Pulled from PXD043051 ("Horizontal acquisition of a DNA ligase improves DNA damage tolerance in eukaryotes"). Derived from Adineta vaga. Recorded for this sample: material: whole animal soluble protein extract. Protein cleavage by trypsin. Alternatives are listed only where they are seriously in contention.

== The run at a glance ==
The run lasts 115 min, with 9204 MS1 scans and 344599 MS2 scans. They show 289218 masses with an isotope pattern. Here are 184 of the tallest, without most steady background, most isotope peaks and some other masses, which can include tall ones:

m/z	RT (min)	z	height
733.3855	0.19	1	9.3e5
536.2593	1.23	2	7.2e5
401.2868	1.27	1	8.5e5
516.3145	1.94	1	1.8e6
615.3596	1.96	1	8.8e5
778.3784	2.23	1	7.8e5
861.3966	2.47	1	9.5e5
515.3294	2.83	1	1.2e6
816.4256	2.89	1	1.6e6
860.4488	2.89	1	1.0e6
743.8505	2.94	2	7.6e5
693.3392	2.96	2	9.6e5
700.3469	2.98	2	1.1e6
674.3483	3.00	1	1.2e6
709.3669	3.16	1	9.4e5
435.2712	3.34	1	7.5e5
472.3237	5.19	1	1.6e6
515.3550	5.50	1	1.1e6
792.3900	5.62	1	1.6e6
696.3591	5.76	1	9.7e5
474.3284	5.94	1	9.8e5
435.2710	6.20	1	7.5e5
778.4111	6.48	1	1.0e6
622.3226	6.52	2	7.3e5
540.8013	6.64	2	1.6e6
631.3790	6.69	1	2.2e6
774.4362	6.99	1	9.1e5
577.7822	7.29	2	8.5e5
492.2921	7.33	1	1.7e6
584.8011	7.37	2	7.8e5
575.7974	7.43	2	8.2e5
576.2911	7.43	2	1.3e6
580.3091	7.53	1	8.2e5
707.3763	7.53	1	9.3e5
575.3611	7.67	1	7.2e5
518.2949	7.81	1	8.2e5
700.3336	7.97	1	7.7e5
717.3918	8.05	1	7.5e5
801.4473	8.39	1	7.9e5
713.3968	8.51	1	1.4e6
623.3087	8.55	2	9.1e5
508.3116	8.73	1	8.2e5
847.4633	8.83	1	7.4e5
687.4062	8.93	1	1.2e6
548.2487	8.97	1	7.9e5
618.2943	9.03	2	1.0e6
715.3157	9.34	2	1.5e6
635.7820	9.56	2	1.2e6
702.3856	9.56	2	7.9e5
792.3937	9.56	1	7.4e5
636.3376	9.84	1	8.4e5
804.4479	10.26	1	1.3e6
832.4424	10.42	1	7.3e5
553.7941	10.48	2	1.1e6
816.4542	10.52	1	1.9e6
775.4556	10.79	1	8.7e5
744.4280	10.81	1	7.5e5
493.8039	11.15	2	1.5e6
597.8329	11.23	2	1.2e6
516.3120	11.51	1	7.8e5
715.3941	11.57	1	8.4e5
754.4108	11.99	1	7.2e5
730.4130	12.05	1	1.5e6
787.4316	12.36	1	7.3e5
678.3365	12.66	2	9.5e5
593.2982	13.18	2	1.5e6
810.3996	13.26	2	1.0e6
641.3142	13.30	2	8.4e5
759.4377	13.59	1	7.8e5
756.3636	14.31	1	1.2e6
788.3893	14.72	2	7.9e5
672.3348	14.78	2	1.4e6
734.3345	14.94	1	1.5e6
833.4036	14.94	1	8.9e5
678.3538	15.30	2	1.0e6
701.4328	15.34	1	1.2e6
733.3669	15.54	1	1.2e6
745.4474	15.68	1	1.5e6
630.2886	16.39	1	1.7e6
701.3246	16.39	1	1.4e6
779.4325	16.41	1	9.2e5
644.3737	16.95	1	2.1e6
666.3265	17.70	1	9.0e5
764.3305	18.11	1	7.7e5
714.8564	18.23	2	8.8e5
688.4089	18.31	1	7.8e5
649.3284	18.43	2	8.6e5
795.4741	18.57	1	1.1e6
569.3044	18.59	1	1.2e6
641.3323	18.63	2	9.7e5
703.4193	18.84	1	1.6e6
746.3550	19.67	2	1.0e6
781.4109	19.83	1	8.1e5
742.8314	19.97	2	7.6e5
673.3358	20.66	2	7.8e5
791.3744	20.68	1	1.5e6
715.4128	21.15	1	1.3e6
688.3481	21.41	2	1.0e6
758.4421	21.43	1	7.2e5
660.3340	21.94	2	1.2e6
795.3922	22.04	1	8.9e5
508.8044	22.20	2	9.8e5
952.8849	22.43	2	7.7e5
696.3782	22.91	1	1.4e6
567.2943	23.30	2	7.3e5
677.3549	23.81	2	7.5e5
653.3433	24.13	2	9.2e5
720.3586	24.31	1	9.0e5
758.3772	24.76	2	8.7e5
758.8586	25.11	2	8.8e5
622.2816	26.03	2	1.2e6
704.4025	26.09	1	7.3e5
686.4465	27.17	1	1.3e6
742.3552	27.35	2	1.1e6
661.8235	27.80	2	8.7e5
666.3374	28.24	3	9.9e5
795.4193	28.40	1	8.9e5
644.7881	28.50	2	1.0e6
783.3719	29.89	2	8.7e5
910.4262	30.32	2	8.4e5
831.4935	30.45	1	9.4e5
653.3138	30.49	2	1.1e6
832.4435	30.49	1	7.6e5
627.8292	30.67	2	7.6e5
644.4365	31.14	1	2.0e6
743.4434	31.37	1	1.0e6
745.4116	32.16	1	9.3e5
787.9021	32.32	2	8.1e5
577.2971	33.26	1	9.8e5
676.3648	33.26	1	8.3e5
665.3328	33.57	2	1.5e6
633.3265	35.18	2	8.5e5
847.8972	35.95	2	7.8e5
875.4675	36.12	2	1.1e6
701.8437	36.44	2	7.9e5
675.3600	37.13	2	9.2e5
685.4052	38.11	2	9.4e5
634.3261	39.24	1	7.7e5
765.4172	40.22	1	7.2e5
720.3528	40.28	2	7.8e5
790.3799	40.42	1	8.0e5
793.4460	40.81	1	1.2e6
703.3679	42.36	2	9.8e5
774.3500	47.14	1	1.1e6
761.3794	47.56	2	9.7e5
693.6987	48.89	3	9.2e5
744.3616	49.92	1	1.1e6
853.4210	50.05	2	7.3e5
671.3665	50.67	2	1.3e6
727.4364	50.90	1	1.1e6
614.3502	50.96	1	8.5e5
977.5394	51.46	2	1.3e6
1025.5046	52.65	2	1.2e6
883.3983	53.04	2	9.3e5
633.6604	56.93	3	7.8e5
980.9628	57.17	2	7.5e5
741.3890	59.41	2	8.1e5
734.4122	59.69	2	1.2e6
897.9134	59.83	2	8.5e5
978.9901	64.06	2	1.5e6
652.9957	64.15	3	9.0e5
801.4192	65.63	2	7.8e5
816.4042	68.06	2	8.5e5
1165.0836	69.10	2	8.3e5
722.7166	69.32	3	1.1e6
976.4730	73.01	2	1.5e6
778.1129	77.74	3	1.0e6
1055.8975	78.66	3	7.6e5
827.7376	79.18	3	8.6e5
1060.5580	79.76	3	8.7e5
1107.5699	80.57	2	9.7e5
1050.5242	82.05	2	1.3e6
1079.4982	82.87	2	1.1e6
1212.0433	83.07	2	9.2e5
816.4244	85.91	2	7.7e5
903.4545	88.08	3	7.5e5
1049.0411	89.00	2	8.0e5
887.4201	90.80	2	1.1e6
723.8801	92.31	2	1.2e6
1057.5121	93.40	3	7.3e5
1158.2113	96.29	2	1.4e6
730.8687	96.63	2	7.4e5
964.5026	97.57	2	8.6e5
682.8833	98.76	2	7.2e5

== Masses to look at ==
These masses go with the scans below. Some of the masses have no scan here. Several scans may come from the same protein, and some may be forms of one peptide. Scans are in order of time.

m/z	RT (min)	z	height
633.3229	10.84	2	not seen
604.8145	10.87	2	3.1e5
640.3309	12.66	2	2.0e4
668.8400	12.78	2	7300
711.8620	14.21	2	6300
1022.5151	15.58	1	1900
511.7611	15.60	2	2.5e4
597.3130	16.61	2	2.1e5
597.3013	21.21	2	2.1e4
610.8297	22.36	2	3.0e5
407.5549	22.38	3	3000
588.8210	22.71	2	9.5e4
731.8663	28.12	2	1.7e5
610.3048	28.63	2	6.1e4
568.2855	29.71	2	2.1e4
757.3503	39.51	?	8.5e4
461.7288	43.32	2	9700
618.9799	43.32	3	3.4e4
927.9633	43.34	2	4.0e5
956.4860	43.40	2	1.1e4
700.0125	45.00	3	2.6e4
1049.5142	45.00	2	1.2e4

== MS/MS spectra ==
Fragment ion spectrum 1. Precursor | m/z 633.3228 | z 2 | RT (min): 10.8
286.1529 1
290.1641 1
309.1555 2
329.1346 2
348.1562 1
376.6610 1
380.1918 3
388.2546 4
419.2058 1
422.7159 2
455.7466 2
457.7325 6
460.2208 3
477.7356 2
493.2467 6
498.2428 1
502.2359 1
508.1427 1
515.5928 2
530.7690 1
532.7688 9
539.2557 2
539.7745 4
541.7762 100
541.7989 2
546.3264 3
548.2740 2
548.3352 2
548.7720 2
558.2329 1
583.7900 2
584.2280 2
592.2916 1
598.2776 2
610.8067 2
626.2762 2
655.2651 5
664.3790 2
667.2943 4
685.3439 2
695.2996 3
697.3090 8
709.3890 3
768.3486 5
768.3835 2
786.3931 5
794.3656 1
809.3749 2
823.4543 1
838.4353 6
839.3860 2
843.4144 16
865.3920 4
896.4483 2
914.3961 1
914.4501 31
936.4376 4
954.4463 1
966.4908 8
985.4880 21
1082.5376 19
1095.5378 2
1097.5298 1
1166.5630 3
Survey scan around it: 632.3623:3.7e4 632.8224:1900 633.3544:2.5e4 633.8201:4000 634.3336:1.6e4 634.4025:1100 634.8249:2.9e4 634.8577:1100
Labelled peaks: 546.3264 y4; 709.3890 y5; 838.4353 y6; 966.4908 y8; 1095.5378 y9; 548.2740 y9^2; 1166.5630 y10; 583.7900 y10^2; 539.2557 b6-18
Potential peptides:
* VAEGAEYVK(cam)DK (confidence 35%)
Source protein: Lea-1B' (D4NWG0, Adineta vaga), if the peptide is right

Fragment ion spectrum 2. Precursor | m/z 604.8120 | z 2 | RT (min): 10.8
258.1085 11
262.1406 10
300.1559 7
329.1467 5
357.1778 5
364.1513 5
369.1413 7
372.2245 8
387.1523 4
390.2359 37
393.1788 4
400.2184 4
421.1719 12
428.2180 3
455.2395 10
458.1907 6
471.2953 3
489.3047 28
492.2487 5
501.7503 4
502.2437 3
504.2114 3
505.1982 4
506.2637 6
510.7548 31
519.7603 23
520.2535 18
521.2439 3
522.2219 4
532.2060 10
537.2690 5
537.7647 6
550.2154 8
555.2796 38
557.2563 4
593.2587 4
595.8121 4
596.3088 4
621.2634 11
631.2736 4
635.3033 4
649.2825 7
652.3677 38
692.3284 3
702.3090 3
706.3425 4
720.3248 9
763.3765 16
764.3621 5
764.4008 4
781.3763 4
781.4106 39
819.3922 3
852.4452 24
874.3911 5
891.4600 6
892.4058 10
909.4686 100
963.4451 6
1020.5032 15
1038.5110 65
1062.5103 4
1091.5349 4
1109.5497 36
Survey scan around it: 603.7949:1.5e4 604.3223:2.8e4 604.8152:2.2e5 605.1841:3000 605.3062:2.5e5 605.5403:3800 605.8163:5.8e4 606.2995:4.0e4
Labelled peaks: 262.1406 y2; 390.2359 y3; 489.3047 y4; 652.3677 y5; 781.4106 y6; 852.4452 y7; 909.4686 y8; 455.2395 y8^2; 1038.5110 y9; 519.7603 y9^2; 1109.5497 y10; 555.2796 y10^2; 300.1559 b3; 357.1778 b4; 428.2180 b5; 557.2563 b6; 720.3248 b7; 819.3922 b8; 1062.5103 b10; 372.2245 y3-18; 471.2953 y4-18; 891.4600 y8-18; 1020.5032 y9-18; 510.7548 y9-18^2; 1091.5349 y10-18; 702.3090 b7-18; 400.2184 a5; 692.3284 a7; 595.8121 precursor-18^2; 258.1085 AEG internal; 329.1467 AEGA internal; 364.1513 AEY internal; 387.1523 EGAE internal; 421.1719 GAEY internal; 506.2637 YVKD internal; 596.3088 precursor-18^2 M+1
Potential peptides:
* VAEGAEYVKDK (confidence 99%)
Source protein: Lea-1B' (D4NWG0, Adineta vaga)

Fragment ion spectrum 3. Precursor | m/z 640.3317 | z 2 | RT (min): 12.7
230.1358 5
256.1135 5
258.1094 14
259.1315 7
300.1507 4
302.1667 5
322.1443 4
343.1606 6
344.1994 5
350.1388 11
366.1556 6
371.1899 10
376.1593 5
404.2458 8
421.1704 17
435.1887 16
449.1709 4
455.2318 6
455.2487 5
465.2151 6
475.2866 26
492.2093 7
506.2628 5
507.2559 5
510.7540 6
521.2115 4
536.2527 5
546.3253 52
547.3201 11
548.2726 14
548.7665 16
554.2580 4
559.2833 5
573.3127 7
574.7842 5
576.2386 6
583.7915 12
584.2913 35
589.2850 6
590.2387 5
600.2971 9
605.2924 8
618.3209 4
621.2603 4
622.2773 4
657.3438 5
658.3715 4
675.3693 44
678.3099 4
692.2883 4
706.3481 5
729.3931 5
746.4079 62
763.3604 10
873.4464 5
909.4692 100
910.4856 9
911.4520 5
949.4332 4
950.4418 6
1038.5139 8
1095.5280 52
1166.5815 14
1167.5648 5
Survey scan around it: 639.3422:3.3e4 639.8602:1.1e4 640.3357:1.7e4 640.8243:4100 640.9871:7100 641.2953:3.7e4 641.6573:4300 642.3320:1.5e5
Labelled peaks: 404.2458 y3; 475.2866 y4; 546.3253 y5; 675.3693 y6; 746.4079 y7; 909.4692 y8; 455.2318 y8^2; 1038.5139 y9; 1095.5280 y10; 548.2726 y10^2; 1166.5815 y11; 583.7915 y11^2; 371.1899 b4; 605.2924 b6; 259.1315 y2-17; 657.3438 y6-18; 510.7540 y9-18^2; 574.7842 y11-18^2; 258.1094 AGE internal; 343.1606 AEAA internal; 421.1704 AGEY internal; 435.1887 YAEA internal
Potential peptides:
* LAGEYAEAAKEK (confidence 99%)
Source protein: Lea-1B' (D4NWG0, Adineta vaga)

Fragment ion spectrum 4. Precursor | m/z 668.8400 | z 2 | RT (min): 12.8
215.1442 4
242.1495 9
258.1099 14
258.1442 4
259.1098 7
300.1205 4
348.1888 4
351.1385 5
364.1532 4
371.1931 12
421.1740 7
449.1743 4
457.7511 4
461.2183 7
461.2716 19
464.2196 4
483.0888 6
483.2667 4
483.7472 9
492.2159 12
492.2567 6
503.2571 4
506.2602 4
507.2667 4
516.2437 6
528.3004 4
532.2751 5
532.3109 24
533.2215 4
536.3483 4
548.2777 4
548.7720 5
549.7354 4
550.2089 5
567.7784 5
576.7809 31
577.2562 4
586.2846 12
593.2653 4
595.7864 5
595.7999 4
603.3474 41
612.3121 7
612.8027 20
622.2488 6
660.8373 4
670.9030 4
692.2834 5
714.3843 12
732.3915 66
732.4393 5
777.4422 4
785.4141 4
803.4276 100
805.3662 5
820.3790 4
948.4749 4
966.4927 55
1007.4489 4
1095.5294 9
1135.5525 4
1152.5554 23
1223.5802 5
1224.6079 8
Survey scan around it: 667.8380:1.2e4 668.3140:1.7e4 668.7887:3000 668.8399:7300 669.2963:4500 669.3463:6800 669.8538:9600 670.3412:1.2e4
Relative to scan 3, this peptide measures about 57.02 Da heavier. Recurring here: that scan's b4. Shifted by that mass: that scan's y3 to 461.2716, y4 to 532.3109, y5 to 603.3474, y6 to 732.3915, y7 to 803.4276.
Labelled peaks: 461.2716 y3; 532.3109 y4; 603.3474 y5; 732.3915 y6; 803.4276 y7; 966.4927 y8; 483.7472 y8^2; 1095.5294 y9; 548.2777 y9^2; 1152.5554 y10; 576.7809 y10^2; 1223.5802 y11; 242.1495 b3; 371.1931 b4; 805.3662 b8; 595.7864 b11^2; 258.1442 y2-18; 714.3843 y6-18; 785.4141 y7-18; 948.4749 y8-18; 567.7784 y10-18^2; 516.2437 b5-18; 258.1099 AGE internal; 364.1532 EYA internal; 421.1740 AGEY internal
Potential peptides:
* LAGEYAEAAK(cam)EK (confidence 75%)
Source protein: Lea-1B' (D4NWG0, Adineta vaga), if the peptide is right

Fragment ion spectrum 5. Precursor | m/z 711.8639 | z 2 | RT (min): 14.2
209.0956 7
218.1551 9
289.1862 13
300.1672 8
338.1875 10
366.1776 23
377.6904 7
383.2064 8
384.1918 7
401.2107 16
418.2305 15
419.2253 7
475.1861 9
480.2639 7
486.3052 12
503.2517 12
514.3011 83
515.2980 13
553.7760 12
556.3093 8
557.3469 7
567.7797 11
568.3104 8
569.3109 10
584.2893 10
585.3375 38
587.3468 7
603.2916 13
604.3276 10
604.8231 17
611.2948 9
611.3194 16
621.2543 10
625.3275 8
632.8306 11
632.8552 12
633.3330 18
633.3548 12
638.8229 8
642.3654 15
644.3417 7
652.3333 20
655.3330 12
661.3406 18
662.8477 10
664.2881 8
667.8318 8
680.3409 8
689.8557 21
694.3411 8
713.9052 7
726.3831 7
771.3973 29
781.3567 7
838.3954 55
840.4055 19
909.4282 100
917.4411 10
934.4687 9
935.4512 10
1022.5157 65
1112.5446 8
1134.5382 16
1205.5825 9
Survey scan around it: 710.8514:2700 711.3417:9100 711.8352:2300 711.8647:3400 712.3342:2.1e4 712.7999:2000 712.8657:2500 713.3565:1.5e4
Labelled peaks: 289.1862 y3; 418.2305 y4; 652.3333 y6; 838.3954 y8; 909.4282 y9; 1022.5157 y10; 604.3276 y11^2; 632.8306 y12^2; 661.3406 y13^2; 401.2107 b4; 514.3011 b5; 585.3375 b6; 642.3654 b7; 771.3973 b8; 934.4687 b9; 503.2517 b10^2; 1134.5382 b11; 567.7797 b11^2; 1205.5825 b12; 603.2916 b12^2; 638.8229 b13^2; 383.2064 b4-18; 384.1918 b4-17; 568.3104 b6-17; 625.3275 b7-17; 377.6904 b8-17^2; 917.4411 b9-17; 486.3052 a5; 300.1672 GGK(cam) internal
Potential peptides:
* TGGK(cam)LAGEYAEAAK (confidence 75%)
Source protein: Lea-1B' (D4NWG0, Adineta vaga), if the peptide is right

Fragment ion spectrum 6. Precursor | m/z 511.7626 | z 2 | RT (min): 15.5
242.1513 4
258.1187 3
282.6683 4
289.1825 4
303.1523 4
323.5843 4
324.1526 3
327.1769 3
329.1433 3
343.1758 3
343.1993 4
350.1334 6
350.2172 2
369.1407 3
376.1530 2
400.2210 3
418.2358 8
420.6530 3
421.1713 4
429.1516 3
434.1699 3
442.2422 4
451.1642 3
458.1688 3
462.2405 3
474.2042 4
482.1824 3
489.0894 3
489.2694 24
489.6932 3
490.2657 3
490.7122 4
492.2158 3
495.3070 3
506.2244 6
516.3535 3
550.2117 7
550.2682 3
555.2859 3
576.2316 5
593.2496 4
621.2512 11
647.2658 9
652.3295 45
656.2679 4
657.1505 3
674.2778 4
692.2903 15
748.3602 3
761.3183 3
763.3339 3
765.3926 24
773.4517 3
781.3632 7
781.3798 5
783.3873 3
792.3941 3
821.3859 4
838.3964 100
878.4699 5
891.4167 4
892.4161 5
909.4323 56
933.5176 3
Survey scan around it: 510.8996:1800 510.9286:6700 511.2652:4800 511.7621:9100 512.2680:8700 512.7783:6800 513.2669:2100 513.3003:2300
Relative to scan 3, this peptide measures about 257.14 Da lighter. Shifted by that mass: that scan's y5 to 289.1825 (y3 here), y6 to 418.2358 (y4 here), y7 to 489.2694 (y5 here), y8 to 652.3295 (y6 here), y9 to 781.3798 (y7 here).
Labelled peaks: 289.1825 y3; 418.2358 y4; 489.2694 y5; 652.3295 y6; 781.3798 y7; 838.3964 y8; 909.4323 y9; 242.1513 b3; 400.2210 y4-18; 891.4167 y9-18; 892.4161 y9-17; 350.1334 GEY internal; 421.1713 AGEY internal
Potential peptides:
* LAGEYAEAAK (confidence 99%)
Source protein: Lea-1B' (D4NWG0, Adineta vaga)

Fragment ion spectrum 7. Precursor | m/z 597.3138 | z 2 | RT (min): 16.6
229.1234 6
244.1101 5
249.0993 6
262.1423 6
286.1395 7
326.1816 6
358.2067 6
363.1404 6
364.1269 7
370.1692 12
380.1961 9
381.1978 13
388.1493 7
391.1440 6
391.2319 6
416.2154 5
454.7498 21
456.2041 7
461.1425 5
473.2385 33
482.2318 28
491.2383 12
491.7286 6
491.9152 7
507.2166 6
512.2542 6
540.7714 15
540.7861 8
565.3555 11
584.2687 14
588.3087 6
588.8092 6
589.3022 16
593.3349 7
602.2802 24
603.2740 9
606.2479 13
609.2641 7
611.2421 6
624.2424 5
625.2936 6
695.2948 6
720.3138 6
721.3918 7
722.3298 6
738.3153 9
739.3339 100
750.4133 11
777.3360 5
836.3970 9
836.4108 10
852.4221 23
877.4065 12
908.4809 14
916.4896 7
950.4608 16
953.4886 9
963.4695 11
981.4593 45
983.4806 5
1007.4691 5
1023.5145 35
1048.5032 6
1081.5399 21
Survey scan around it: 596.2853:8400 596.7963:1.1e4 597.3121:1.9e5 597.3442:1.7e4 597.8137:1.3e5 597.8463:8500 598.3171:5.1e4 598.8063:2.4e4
Labelled peaks: 262.1423 y2; 750.4133 y6; 908.4809 y8; 454.7498 y8^2; 1023.5145 y9; 512.2542 y9^2; 286.1395 b3; 588.3087 precursor-18^2; 588.8092 precursor-17^2
Potential peptides:
* AVDSANFVKDK (confidence 55%)
Source protein: Lea-1B' (D4NWG0, Adineta vaga), if the peptide is right

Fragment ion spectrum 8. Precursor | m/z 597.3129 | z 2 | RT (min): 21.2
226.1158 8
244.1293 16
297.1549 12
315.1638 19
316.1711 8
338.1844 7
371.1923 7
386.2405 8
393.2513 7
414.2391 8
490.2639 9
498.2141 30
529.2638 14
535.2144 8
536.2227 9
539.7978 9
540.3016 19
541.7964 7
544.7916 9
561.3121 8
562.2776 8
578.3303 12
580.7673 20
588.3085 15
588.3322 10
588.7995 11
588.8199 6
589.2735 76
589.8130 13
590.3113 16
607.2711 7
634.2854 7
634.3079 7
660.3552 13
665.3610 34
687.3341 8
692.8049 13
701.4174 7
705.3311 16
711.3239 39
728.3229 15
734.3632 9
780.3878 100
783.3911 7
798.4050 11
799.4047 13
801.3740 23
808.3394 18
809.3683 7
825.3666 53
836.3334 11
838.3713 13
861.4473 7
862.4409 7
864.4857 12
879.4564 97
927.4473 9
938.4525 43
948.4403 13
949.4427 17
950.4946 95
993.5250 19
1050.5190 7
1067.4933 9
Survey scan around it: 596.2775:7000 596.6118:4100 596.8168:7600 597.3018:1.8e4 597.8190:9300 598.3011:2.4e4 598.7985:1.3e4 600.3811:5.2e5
Labelled peaks: 393.2513 y3; 578.3303 y5; 665.3610 y6; 780.3878 y7; 879.4564 y8; 950.4946 y9; 539.7978 y10^2; 244.1293 b2; 315.1638 b3; 414.2391 b4; 529.2638 b5; 687.3341 b7; 801.3740 b8; 948.4403 b9; 490.2639 y4-17; 861.4473 y8-18; 226.1158 b2-18; 297.1549 b3-18; 386.2405 a4; 588.3085 precursor-18^2; 588.7995 precursor-17^2
Potential peptides:
* DKAVDSANFVK (confidence 99%)
Source protein: Lea-1B' (D4NWG0, Adineta vaga)
Probably mixed in: AKEYIEQIAK (2+, m/z 596.83): 588.3322 y5; 701.4174 y6; 864.4857 y7; 993.5250 y8

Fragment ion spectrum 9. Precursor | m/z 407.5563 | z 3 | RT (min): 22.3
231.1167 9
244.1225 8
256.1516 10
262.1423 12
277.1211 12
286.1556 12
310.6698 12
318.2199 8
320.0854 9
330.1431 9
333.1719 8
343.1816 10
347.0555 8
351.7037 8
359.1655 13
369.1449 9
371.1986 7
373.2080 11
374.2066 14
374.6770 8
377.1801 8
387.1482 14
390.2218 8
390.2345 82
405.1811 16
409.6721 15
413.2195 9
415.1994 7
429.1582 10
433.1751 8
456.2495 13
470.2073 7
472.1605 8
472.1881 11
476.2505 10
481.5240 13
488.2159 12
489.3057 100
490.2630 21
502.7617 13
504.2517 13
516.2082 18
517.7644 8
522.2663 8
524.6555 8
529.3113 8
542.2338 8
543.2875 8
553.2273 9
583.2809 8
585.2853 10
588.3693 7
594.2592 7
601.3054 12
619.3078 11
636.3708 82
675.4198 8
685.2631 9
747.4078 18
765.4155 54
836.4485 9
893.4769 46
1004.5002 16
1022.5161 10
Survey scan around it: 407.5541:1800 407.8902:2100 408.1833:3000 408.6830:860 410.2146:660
Labelled peaks: 262.1423 y2; 390.2345 y3; 489.3057 y4; 636.3708 y5; 765.4155 y6; 836.4485 y7; 893.4769 y8; 1022.5161 y9; 456.2495 b5; 585.2853 b6; 373.2080 y3-17; 747.4078 y6-18; 374.2066 y6-18^2; 1004.5002 y9-18; 502.7617 y9-18^2; 277.1211 EF internal; 490.2630 FVKD internal
Potential peptides:
* VVEGAEFVKDK (confidence 99%)
Source protein: Lea-1B' (D4NWG0, Adineta vaga)

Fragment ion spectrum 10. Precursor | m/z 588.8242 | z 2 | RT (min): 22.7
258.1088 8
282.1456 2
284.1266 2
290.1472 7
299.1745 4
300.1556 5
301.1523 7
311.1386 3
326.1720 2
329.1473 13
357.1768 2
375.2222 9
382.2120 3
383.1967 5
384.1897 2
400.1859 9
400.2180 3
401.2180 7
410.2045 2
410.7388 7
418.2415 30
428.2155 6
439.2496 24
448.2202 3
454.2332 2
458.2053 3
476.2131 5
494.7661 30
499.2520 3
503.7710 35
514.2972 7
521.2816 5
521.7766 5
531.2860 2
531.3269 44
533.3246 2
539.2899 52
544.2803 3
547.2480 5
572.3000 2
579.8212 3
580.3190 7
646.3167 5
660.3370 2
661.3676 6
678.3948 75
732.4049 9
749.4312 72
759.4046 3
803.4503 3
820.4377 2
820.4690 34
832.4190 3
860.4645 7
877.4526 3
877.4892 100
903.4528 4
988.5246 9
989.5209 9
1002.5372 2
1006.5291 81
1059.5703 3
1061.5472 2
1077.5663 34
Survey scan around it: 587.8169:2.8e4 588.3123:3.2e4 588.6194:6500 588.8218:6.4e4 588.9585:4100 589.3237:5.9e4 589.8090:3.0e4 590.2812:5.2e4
Labelled peaks: 290.1472 y2; 418.2415 y3; 531.3269 y4; 678.3948 y5; 749.4312 y6; 375.2222 y6^2; 820.4690 y7; 410.7388 y7^2; 877.4892 y8; 439.2496 y8^2; 1006.5291 y9; 503.7710 y9^2; 1077.5663 y10; 539.2899 y10^2; 300.1556 b3; 357.1768 b4; 428.2155 b5; 499.2520 b6; 646.3167 b7; 759.4046 b8; 1002.5372 b10; 401.2180 y3-17; 514.2972 y4-17; 661.3676 y5-17; 732.4049 y6-17; 803.4503 y7-17; 860.4645 y8-17; 988.5246 y9-18; 494.7661 y9-18^2; 1059.5703 y10-18; 282.1456 b3-18; 410.2045 b5-18; 400.2180 a5; 579.8212 precursor-18^2; 258.1088 AEG internal; 329.1473 AEGA internal; 989.5209 y9-18 M+1
Potential peptides:
* VAEGAAFIKDR (confidence 99%)
Source protein: Lea-1B' (D4NWG0, Adineta vaga)

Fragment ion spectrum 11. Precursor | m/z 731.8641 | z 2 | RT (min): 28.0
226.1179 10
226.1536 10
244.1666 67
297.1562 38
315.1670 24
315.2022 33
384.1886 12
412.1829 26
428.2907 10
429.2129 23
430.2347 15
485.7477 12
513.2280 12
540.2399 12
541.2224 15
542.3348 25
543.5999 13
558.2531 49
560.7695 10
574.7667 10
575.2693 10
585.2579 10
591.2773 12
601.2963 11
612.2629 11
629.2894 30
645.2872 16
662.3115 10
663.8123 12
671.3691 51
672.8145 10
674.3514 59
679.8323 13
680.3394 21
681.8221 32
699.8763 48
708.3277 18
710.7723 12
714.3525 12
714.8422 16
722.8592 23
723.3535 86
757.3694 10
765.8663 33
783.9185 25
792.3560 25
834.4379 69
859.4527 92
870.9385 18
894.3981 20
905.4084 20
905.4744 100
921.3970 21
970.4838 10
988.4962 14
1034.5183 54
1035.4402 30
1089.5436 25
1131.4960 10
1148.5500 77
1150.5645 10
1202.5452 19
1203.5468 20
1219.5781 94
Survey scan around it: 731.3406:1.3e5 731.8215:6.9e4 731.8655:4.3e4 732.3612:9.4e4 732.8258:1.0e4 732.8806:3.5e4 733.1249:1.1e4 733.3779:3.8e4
Labelled peaks: 244.1666 y2; 315.2022 y3; 428.2907 y4; 542.3348 y5; 671.3691 y6; 834.4379 y7; 905.4744 y8; 1034.5183 y9; 674.3514 y12^2; 315.1670 b3; 429.2129 b4; 558.2531 b5; 629.2894 b6; 792.3560 b7; 921.3970 b8; 1035.4402 b9; 574.7667 b10^2; 226.1536 y2-18; 601.2963 y11-18^2; 226.1179 b2-18; 297.1562 b3-18; 412.1829 b4-17; 540.2399 b5-18; 541.2224 b5-17; 612.2629 b6-17; 1131.4960 b10-17; 1202.5452 b11-17; 722.8592 precursor-18^2; 723.3535 precursor-17^2; 575.2693 b10^2 M+1; 1203.5468 b11-17 M+1
Potential peptides:
* DKANEAYENLAPK (confidence 99%)
Source protein: Lea-1B' (D4NWG0, Adineta vaga)

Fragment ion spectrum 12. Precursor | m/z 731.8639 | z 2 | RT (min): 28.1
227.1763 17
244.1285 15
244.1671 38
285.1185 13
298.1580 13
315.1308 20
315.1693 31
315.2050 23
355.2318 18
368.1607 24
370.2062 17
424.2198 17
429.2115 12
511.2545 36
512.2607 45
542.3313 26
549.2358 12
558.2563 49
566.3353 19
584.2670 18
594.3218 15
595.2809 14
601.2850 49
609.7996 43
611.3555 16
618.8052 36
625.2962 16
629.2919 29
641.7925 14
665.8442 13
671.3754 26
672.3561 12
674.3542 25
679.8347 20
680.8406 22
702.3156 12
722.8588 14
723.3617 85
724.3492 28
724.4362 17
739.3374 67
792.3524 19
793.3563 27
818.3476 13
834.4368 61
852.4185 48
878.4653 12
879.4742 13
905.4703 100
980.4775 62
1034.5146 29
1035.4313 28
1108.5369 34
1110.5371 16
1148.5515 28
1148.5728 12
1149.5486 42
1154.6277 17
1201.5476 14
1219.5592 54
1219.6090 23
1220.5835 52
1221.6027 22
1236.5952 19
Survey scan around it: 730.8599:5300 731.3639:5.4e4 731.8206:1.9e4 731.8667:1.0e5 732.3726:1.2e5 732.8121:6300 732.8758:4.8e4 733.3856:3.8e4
Same precursor as scan 11 and at about the same time. The peaks in common include scan 11's y2, y3, y5, y6, y7, y8, y9 and y12^2.
Labelled peaks: 244.1671 y2; 315.2050 y3; 542.3313 y5; 671.3754 y6; 834.4368 y7; 905.4703 y8; 1034.5146 y9; 1148.5515 y10; 1219.6090 y11; 674.3542 y12^2; 244.1285 b2; 315.1693 b3; 429.2115 b4; 558.2563 b5; 629.2919 b6; 792.3524 b7; 1035.4313 b9; 1219.5592 b11; 665.8442 y12-17^2; 1201.5476 b11-18; 601.2850 b11-18^2; 722.8588 precursor-18^2; 723.3617 precursor-17^2; 315.1308 ANE internal
Potential peptides:
* DKANEAYENLAPK (confidence 99%)
Source protein: Lea-1B' (D4NWG0, Adineta vaga)

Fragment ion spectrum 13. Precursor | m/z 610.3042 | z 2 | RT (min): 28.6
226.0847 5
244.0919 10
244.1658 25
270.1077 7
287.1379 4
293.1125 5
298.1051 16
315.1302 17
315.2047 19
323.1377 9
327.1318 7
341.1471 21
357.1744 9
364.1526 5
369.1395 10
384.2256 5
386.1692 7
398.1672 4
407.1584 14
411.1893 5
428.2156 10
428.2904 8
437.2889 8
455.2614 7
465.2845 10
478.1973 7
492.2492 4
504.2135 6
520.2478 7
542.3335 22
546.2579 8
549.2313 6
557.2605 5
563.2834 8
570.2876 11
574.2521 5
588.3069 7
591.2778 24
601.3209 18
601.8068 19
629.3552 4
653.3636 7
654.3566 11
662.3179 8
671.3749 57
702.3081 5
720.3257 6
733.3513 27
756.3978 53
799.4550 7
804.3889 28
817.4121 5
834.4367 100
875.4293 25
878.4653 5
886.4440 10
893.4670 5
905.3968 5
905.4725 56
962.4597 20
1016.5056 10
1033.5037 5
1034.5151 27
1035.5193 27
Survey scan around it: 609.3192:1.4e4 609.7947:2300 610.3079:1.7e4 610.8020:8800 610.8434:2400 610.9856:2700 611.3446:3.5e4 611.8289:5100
Against scan 12, the neutral mass is about 243.12 Da lighter. The peaks in common include scan 12's y2, y3, y5, y6, y7, y8 and y9. Shifted by that mass: that scan's b5 to 315.1302 (b3 here), b6 to 386.1692 (b4 here), b7 to 549.2313 (b5 here).
Labelled peaks: 244.1658 y2; 315.2047 y3; 428.2904 y4; 542.3335 y5; 671.3749 y6; 834.4367 y7; 905.4725 y8; 1034.5151 y9; 315.1302 b3; 386.1692 b4; 549.2313 b5; 905.3968 b8; 653.3636 y6-18; 817.4121 y7-17; 1016.5056 y9-18; 298.1051 b3-17; 369.1395 b4-17; 287.1379 a3; 226.0847 NE-18 internal; 244.0919 NE internal; 293.1125 YE internal; 357.1744 ENL internal; 364.1526 EAY internal; 407.1584 YEN internal; 428.2156 ENLA internal; 478.1973 NEAY internal; 1035.5193 y9 M+1
Potential peptides:
* ANEAYENLAPK (confidence 99%)
Source protein: Lea-1B' (D4NWG0, Adineta vaga)

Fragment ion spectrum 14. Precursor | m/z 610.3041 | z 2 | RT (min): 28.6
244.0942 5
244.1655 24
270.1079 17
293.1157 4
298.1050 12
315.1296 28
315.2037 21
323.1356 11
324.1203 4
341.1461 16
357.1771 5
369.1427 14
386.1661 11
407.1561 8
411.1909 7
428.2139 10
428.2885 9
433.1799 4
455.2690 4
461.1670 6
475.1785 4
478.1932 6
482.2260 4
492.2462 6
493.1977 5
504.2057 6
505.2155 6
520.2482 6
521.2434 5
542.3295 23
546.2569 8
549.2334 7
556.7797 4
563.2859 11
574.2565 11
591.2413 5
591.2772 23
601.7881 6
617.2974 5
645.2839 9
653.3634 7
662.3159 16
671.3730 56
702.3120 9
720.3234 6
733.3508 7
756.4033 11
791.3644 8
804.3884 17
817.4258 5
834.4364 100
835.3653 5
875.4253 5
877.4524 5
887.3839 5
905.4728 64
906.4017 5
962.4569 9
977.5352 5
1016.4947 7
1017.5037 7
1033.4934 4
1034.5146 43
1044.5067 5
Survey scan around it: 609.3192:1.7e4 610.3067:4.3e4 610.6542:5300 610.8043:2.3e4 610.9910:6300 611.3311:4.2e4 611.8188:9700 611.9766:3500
The same precursor as scan 13 and at about the same time. The peaks in common include scan 13's y2, y3, y4, y5, y6, y7, y8 and y9.
Labelled peaks: 244.1655 y2; 315.2037 y3; 428.2885 y4; 542.3295 y5; 671.3730 y6; 834.4364 y7; 905.4728 y8; 1034.5146 y9; 315.1296 b3; 386.1661 b4; 549.2334 b5; 653.3634 y6-18; 298.1050 b3-17; 369.1427 b4-17; 887.3839 b8-18; 601.7881 precursor-17^2; 244.0942 NE internal; 293.1157 YE internal; 357.1771 ENL internal; 407.1561 YEN internal; 428.2139 ENLA internal; 478.1932 NEAY internal
Potential peptides:
* ANEAYENLAPK (confidence 99%)
Source protein: Lea-1B' (D4NWG0, Adineta vaga)

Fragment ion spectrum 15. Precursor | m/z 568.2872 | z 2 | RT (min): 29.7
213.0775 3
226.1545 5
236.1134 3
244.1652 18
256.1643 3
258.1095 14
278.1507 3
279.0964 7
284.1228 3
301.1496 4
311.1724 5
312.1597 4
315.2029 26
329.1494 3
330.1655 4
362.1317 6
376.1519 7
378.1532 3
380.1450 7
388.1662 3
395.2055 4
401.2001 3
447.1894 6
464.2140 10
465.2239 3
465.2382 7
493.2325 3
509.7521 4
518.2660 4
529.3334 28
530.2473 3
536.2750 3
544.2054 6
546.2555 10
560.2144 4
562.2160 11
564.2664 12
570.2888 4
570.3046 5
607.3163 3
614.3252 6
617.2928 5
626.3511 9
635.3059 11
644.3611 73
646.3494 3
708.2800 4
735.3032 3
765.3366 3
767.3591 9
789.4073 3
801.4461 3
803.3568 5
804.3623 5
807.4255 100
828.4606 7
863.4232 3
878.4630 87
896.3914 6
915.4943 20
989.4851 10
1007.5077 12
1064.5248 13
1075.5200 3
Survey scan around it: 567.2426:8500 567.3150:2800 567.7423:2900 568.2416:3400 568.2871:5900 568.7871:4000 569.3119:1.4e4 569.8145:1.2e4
Labelled peaks: 244.1652 y2; 315.2029 y3; 529.3334 y5; 644.3611 y6; 807.4255 y7; 878.4630 y8; 1007.5077 y9; 1064.5248 y10; 258.1095 b3; 329.1494 b4; 708.2800 b7; 226.1545 y2-18; 256.1643 y5-18^2; 626.3511 y6-18; 789.4073 y7-18; 395.2055 y7-18^2; 989.4851 y9-18; 803.3568 b8-18; 301.1496 a4; 279.0964 YD internal; 330.1655 DTL internal; 362.1317 YDT-18 internal; 380.1450 YDT internal; 401.2001 DTLA internal; 493.2325 YDTL internal; 804.3623 b8-18 M+1
Potential peptides:
* AGEAYDTLAPK (confidence 99%)
Source protein: Lea-1B' (D4NWG0, Adineta vaga)

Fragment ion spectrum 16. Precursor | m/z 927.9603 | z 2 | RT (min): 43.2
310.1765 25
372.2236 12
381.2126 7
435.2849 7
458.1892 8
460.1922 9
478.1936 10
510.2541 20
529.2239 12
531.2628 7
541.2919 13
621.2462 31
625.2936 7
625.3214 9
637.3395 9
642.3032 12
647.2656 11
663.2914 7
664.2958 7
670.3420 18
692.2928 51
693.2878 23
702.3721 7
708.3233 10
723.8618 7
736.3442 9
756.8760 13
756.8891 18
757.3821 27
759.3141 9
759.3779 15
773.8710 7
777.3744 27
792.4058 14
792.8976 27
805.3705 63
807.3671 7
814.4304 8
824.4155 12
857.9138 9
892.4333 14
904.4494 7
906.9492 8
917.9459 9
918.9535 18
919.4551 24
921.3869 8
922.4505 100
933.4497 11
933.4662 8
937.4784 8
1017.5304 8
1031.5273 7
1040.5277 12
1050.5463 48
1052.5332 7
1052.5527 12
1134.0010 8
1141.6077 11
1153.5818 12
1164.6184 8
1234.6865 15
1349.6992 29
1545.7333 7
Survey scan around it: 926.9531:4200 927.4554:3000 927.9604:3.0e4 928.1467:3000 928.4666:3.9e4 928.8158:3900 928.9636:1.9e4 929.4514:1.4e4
Labelled peaks: 310.1765 y2; 381.2126 y3; 510.2541 y4; 625.2936 y5; 922.4505 y8; 1050.5463 y9; 1234.6865 y11; 1349.6992 y12; 756.8891 y13^2; 792.4058 y14^2; 892.4333 y16^2; 621.2462 b6; 692.2928 b7; 805.3705 b8; 933.4662 b9; 1545.7333 b15; 904.4494 y8-18; 664.2958 a7; 777.3744 a8; 918.9535 precursor-18^2; 919.4551 precursor-17^2
Potential peptides:
* AAEAYDAIKPTVDEAYK (confidence 99%)
Source protein: Lea-1B' (D4NWG0, Adineta vaga)

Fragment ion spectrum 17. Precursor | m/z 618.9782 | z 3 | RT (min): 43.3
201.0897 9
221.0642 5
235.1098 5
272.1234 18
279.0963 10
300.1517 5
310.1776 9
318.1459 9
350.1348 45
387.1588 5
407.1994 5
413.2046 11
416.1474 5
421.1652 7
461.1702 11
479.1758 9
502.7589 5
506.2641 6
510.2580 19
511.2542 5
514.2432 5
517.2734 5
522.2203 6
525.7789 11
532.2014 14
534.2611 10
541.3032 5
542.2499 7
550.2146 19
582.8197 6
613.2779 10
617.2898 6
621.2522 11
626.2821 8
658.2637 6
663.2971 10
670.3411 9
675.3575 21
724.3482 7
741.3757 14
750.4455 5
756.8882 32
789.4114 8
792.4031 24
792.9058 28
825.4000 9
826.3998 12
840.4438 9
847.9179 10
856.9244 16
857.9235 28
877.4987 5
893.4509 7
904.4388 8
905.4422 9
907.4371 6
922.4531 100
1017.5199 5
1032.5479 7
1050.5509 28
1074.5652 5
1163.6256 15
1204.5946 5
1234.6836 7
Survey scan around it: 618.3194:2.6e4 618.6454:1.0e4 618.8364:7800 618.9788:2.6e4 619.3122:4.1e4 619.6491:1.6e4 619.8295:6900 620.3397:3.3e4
The same neutral mass as scan 16, in a different charge state and at about the same time. Recurring here: that scan's b6, y2, y4, y8, y9, y11, y13^2 and y14^2.
Labelled peaks: 310.1776 y2; 510.2580 y4; 724.3482 y6; 825.4000 y7; 413.2046 y7^2; 922.4531 y8; 1050.5509 y9; 525.7789 y9^2; 1163.6256 y10; 1234.6836 y11; 675.3575 y12^2; 756.8882 y13^2; 792.4031 y14^2; 856.9244 y15^2; 272.1234 b3; 621.2522 b6; 904.4388 y8-18; 1032.5479 y9-18; 847.9179 y15-18^2; 201.0897 AE internal; 235.1098 AY internal; 279.0963 YD internal; 350.1348 AYD internal; 479.1758 EAYD internal; 542.2499 PTVDE internal; 792.9058 y14^2 M+1; 905.4422 y8-18 M+1
Potential peptides:
* AAEAYDAIKPTVDEAYK (confidence 99%)
Source protein: Lea-1B' (D4NWG0, Adineta vaga)

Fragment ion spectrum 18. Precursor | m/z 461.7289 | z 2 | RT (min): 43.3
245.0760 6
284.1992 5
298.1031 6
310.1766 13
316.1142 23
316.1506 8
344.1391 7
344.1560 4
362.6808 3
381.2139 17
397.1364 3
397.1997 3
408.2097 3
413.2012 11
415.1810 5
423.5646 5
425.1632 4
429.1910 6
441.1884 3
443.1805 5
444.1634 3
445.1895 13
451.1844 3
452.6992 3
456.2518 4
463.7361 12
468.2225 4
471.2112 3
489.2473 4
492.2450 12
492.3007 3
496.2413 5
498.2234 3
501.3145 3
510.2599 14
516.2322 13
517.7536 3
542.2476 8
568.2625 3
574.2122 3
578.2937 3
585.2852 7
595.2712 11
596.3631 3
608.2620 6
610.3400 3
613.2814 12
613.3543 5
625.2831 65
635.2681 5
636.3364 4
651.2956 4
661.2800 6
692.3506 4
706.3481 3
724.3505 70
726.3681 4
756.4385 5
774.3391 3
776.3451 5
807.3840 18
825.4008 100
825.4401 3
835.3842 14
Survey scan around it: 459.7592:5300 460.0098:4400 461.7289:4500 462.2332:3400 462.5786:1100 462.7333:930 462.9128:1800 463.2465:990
Compared with scan 16, the neutral mass is about 932.46 Da lighter. Recurring here: that scan's y2, y3, y4 and y5. Shifted by that mass: that scan's b15 to 613.2814 (b6 here).
Labelled peaks: 310.1766 y2; 381.2139 y3; 510.2599 y4; 625.2831 y5; 724.3505 y6; 362.6808 y6^2; 825.4008 y7; 413.2012 b4; 542.2476 b5; 613.2814 b6; 776.3451 b7; 492.2450 y4-18; 608.2620 y5-17; 706.3481 y6-18; 807.3840 y7-18; 595.2712 b6-18; 585.2852 a6; 245.0760 DE internal; 298.1031 DEA-18 internal; 316.1142 DEA internal; 316.1506 TVD internal; 415.1810 VDEA internal
Potential peptides:
* PTVDEAYK (confidence 99%)
Source protein: Lea-1B' (D4NWG0, Adineta vaga)

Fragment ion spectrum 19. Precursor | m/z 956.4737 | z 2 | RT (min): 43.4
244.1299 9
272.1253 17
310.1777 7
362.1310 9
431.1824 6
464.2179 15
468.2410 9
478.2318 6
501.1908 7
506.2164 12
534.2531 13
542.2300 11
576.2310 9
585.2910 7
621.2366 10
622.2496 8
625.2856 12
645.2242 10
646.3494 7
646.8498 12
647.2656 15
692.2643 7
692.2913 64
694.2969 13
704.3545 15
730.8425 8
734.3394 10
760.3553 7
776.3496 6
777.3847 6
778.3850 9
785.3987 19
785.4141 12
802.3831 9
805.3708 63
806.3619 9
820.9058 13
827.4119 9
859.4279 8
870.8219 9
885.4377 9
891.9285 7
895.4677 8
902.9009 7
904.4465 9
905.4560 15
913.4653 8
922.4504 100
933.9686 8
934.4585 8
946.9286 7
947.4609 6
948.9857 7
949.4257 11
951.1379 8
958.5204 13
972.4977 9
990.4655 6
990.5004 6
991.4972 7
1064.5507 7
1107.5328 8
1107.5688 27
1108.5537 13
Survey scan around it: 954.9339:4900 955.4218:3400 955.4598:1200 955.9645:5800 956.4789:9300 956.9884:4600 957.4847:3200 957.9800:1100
Relative to scan 17, this peptide measures about 57.02 Da heavier. Shared peaks include scan 17's b3, y2 and y8. Moved by the same mass, divided by the ion's charge: scan 17's y9 to 1107.5688, y13^2 to 785.3987, y14^2 to 820.9058, y15^2 to 885.4377.
Labelled peaks: 310.1777 y2; 625.2856 y5; 922.4504 y8; 1107.5688 y9; 646.3494 y11^2; 785.3987 y13^2; 820.9058 y14^2; 885.4377 y15^2; 272.1253 b3; 506.2164 b5; 692.2913 b7; 805.3708 b8; 990.5004 b9; 904.4465 y8-18; 972.4977 b9-18; 244.1299 a3; 478.2318 a5; 777.3847 a8; 947.4609 precursor-18^2; 991.4972 b9 M+1
Potential peptides:
* AAEAYDAIK(cam)PTVDEAYK (confidence 90%)
Source protein: Lea-1B' (D4NWG0, Adineta vaga)

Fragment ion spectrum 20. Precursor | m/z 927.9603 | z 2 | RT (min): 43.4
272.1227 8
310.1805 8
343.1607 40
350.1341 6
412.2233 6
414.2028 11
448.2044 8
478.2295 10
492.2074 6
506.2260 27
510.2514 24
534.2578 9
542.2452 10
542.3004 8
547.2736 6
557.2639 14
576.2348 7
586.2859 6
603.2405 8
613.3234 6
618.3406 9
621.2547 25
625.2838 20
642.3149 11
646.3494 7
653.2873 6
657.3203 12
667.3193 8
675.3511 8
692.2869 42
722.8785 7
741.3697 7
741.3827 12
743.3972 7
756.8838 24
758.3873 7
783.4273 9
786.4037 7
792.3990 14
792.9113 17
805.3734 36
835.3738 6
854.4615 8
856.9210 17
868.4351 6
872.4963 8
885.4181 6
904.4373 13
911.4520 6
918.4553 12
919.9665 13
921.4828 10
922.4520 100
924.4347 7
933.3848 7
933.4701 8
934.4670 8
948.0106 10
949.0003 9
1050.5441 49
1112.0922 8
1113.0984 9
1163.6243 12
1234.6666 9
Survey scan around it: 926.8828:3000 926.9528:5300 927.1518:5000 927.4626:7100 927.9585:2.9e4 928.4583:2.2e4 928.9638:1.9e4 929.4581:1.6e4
The same precursor as scan 16 and at about the same time. Recurring here: that scan's y2, y4, y5, y8, y9, y11, y13^2 and y14^2.
Labelled peaks: 310.1805 y2; 510.2514 y4; 625.2838 y5; 922.4520 y8; 1050.5441 y9; 1163.6243 y10; 1234.6666 y11; 675.3511 y12^2; 756.8838 y13^2; 792.3990 y14^2; 856.9210 y15^2; 272.1227 b3; 343.1607 b4; 506.2260 b5; 621.2547 b6; 692.2869 b7; 805.3734 b8; 933.4701 b9; 904.4373 y8-18; 603.2405 b6-18; 478.2295 a5; 350.1341 AYD internal; 542.2452 PTVDE internal; 934.4670 b9 M+1
Potential peptides:
* AAEAYDAIKPTVDEAYK (confidence 99%)
Source protein: Lea-1B' (D4NWG0, Adineta vaga)

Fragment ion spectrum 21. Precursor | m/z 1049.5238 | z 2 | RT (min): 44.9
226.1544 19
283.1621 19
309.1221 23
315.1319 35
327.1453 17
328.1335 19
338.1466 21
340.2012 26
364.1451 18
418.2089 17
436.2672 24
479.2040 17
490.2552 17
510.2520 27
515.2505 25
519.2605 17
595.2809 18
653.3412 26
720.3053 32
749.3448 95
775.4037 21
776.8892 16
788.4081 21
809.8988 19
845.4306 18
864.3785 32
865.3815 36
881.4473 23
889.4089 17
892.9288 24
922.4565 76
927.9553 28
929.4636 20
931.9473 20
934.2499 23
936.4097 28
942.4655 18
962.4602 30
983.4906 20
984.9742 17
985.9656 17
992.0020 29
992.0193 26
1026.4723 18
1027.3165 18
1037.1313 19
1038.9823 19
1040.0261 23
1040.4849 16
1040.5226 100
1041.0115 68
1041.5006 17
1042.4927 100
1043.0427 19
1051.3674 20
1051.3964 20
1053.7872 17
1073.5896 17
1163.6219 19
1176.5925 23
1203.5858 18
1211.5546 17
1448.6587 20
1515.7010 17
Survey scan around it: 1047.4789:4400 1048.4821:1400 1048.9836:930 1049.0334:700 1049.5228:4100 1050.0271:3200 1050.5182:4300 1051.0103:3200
Compared with scan 17, the neutral mass is about 243.12 Da heavier. The peaks in common include that scan's y4, y8 and y10. Shifted by that mass: that scan's b3 to 515.2505 (b5 here), b6 to 864.3785 (b8 here).
Labelled peaks: 510.2520 y4; 922.4565 y8; 1163.6219 y10; 927.9553 y17^2; 992.0020 y18^2; 515.2505 b5; 749.3448 b7; 864.3785 b8; 1176.5925 b11; 983.4906 y18-17^2; 1040.5226 precursor-18^2; 1041.0115 precursor-17^2
Potential peptides:
* DKAAEAYDAIKPTVDEAYK (confidence 90%)
Source protein: Lea-1B' (D4NWG0, Adineta vaga)

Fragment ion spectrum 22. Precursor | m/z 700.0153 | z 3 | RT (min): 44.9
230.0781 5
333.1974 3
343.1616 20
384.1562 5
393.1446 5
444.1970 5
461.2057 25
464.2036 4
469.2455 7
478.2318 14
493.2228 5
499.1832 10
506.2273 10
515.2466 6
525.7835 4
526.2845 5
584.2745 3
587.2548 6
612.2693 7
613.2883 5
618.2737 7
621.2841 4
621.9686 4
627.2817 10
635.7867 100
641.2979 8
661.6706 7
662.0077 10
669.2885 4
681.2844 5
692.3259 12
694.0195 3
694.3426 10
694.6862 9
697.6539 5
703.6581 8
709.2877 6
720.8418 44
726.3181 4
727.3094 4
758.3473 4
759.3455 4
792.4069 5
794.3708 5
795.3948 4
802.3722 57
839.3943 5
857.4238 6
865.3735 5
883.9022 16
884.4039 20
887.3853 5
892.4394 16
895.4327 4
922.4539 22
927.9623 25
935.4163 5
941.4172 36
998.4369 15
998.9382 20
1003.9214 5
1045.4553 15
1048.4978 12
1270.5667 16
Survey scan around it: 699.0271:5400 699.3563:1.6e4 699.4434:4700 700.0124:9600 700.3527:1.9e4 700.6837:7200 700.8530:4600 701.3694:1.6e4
Same neutral mass as scan 21, at another charge and at about the same time. The peaks in common include scan 21's b5, y8 and y17^2.
Labelled peaks: 922.4539 y8; 525.7835 y9^2; 792.4069 y14^2; 892.4394 y16^2; 927.9623 y17^2; 515.2466 b5; 935.4163 b9; 1048.4978 b10; 493.2228 y4-17; 694.0195 precursor-18^3; 694.3426 precursor-17^3; 526.2845 y9^2 M+1
Potential peptides:
* DKAAEAYDAIKPTVDEAYK (confidence 90%)
Source protein: Lea-1B' (D4NWG0, Adineta vaga)

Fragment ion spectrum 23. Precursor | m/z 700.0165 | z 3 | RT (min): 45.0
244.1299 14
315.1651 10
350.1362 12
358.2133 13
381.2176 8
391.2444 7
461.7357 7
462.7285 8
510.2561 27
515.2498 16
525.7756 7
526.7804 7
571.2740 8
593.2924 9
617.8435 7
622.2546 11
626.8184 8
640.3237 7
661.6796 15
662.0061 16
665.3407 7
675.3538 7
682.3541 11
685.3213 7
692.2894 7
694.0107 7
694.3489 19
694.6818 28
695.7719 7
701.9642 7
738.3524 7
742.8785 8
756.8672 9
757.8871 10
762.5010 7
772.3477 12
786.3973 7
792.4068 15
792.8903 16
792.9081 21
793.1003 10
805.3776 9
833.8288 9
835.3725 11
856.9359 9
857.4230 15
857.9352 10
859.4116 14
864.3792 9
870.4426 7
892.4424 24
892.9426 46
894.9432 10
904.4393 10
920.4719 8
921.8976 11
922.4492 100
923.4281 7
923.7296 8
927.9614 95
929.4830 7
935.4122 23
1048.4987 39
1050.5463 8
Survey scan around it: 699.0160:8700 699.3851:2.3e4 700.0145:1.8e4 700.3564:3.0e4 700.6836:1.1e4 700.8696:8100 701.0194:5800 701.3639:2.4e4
Same precursor as scan 22 and at about the same time. Recurring here: scan 22's b5, b9, b10, y8, y9^2, y14^2, y16^2 and y17^2.
Labelled peaks: 381.2176 y3; 510.2561 y4; 922.4492 y8; 461.7357 y8^2; 1050.5463 y9; 525.7756 y9^2; 617.8435 y11^2; 675.3538 y12^2; 792.4068 y14^2; 856.9359 y15^2; 892.4424 y16^2; 927.9614 y17^2; 661.6796 y18^3; 244.1299 b2; 315.1651 b3; 515.2498 b5; 864.3792 b8; 935.4122 b9; 1048.4987 b10; 859.4116 b16^2; 894.9432 b17^2; 904.4393 y8-18; 786.3973 b15-17^2; 694.0107 precursor-18^3; 694.3489 precursor-17^3; 350.1362 AYD internal; 694.6818 precursor-17^3 M+1; 792.9081 y14^2 M+1; 892.9426 y16^2 M+1
Potential peptides:
* DKAAEAYDAIKPTVDEAYK (confidence 99%)
Source protein: Lea-1B' (D4NWG0, Adineta vaga)

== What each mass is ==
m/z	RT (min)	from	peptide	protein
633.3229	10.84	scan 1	VAEGAEYVK(cam)DK (only a guess)	Lea-1B' (D4NWG0), if the peptide is right
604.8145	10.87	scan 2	VAEGAEYVKDK	Lea-1B' (D4NWG0)
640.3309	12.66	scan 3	LAGEYAEAAKEK	Lea-1B' (D4NWG0)
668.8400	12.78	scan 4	LAGEYAEAAK(cam)EK (uncertain)	Lea-1B' (D4NWG0), if the peptide is right
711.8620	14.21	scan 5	TGGK(cam)LAGEYAEAAK (uncertain)	Lea-1B' (D4NWG0), if the peptide is right
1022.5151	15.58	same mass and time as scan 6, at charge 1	LAGEYAEAAK	Lea-1B' (D4NWG0)
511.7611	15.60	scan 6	LAGEYAEAAK	Lea-1B' (D4NWG0)
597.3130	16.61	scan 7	AVDSANFVKDK (uncertain)	Lea-1B' (D4NWG0), if the peptide is right
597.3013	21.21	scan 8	DKAVDSANFVK	Lea-1B' (D4NWG0)
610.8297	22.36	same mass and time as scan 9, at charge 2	VVEGAEFVKDK	Lea-1B' (D4NWG0)
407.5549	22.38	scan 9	VVEGAEFVKDK	Lea-1B' (D4NWG0)
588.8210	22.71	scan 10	VAEGAAFIKDR	Lea-1B' (D4NWG0)
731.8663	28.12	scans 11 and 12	DKANEAYENLAPK	Lea-1B' (D4NWG0)
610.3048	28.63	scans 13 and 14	ANEAYENLAPK	Lea-1B' (D4NWG0)
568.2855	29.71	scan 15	AGEAYDTLAPK	Lea-1B' (D4NWG0)
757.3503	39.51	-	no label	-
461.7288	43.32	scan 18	PTVDEAYK	Lea-1B' (D4NWG0)
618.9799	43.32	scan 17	AAEAYDAIKPTVDEAYK	Lea-1B' (D4NWG0)
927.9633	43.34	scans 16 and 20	AAEAYDAIKPTVDEAYK	Lea-1B' (D4NWG0)
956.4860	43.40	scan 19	AAEAYDAIK(cam)PTVDEAYK	Lea-1B' (D4NWG0)
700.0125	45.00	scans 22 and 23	DKAAEAYDAIKPTVDEAYK	Lea-1B' (D4NWG0)
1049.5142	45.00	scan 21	DKAAEAYDAIKPTVDEAYK	Lea-1B' (D4NWG0)

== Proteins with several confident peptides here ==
- Scans 2, 3, 6, 8, 9, 10, 11, 12, 13, 14, 15, 16, 17, 18, 19, 20, 21, 22 and 23: 12 peptides of Lea-1B' (D4NWG0, Adineta vaga). These scans cover residues 109-191 and 196-207 of its 354 residues. Scans 1, 4, 5 and 7 may belong here too.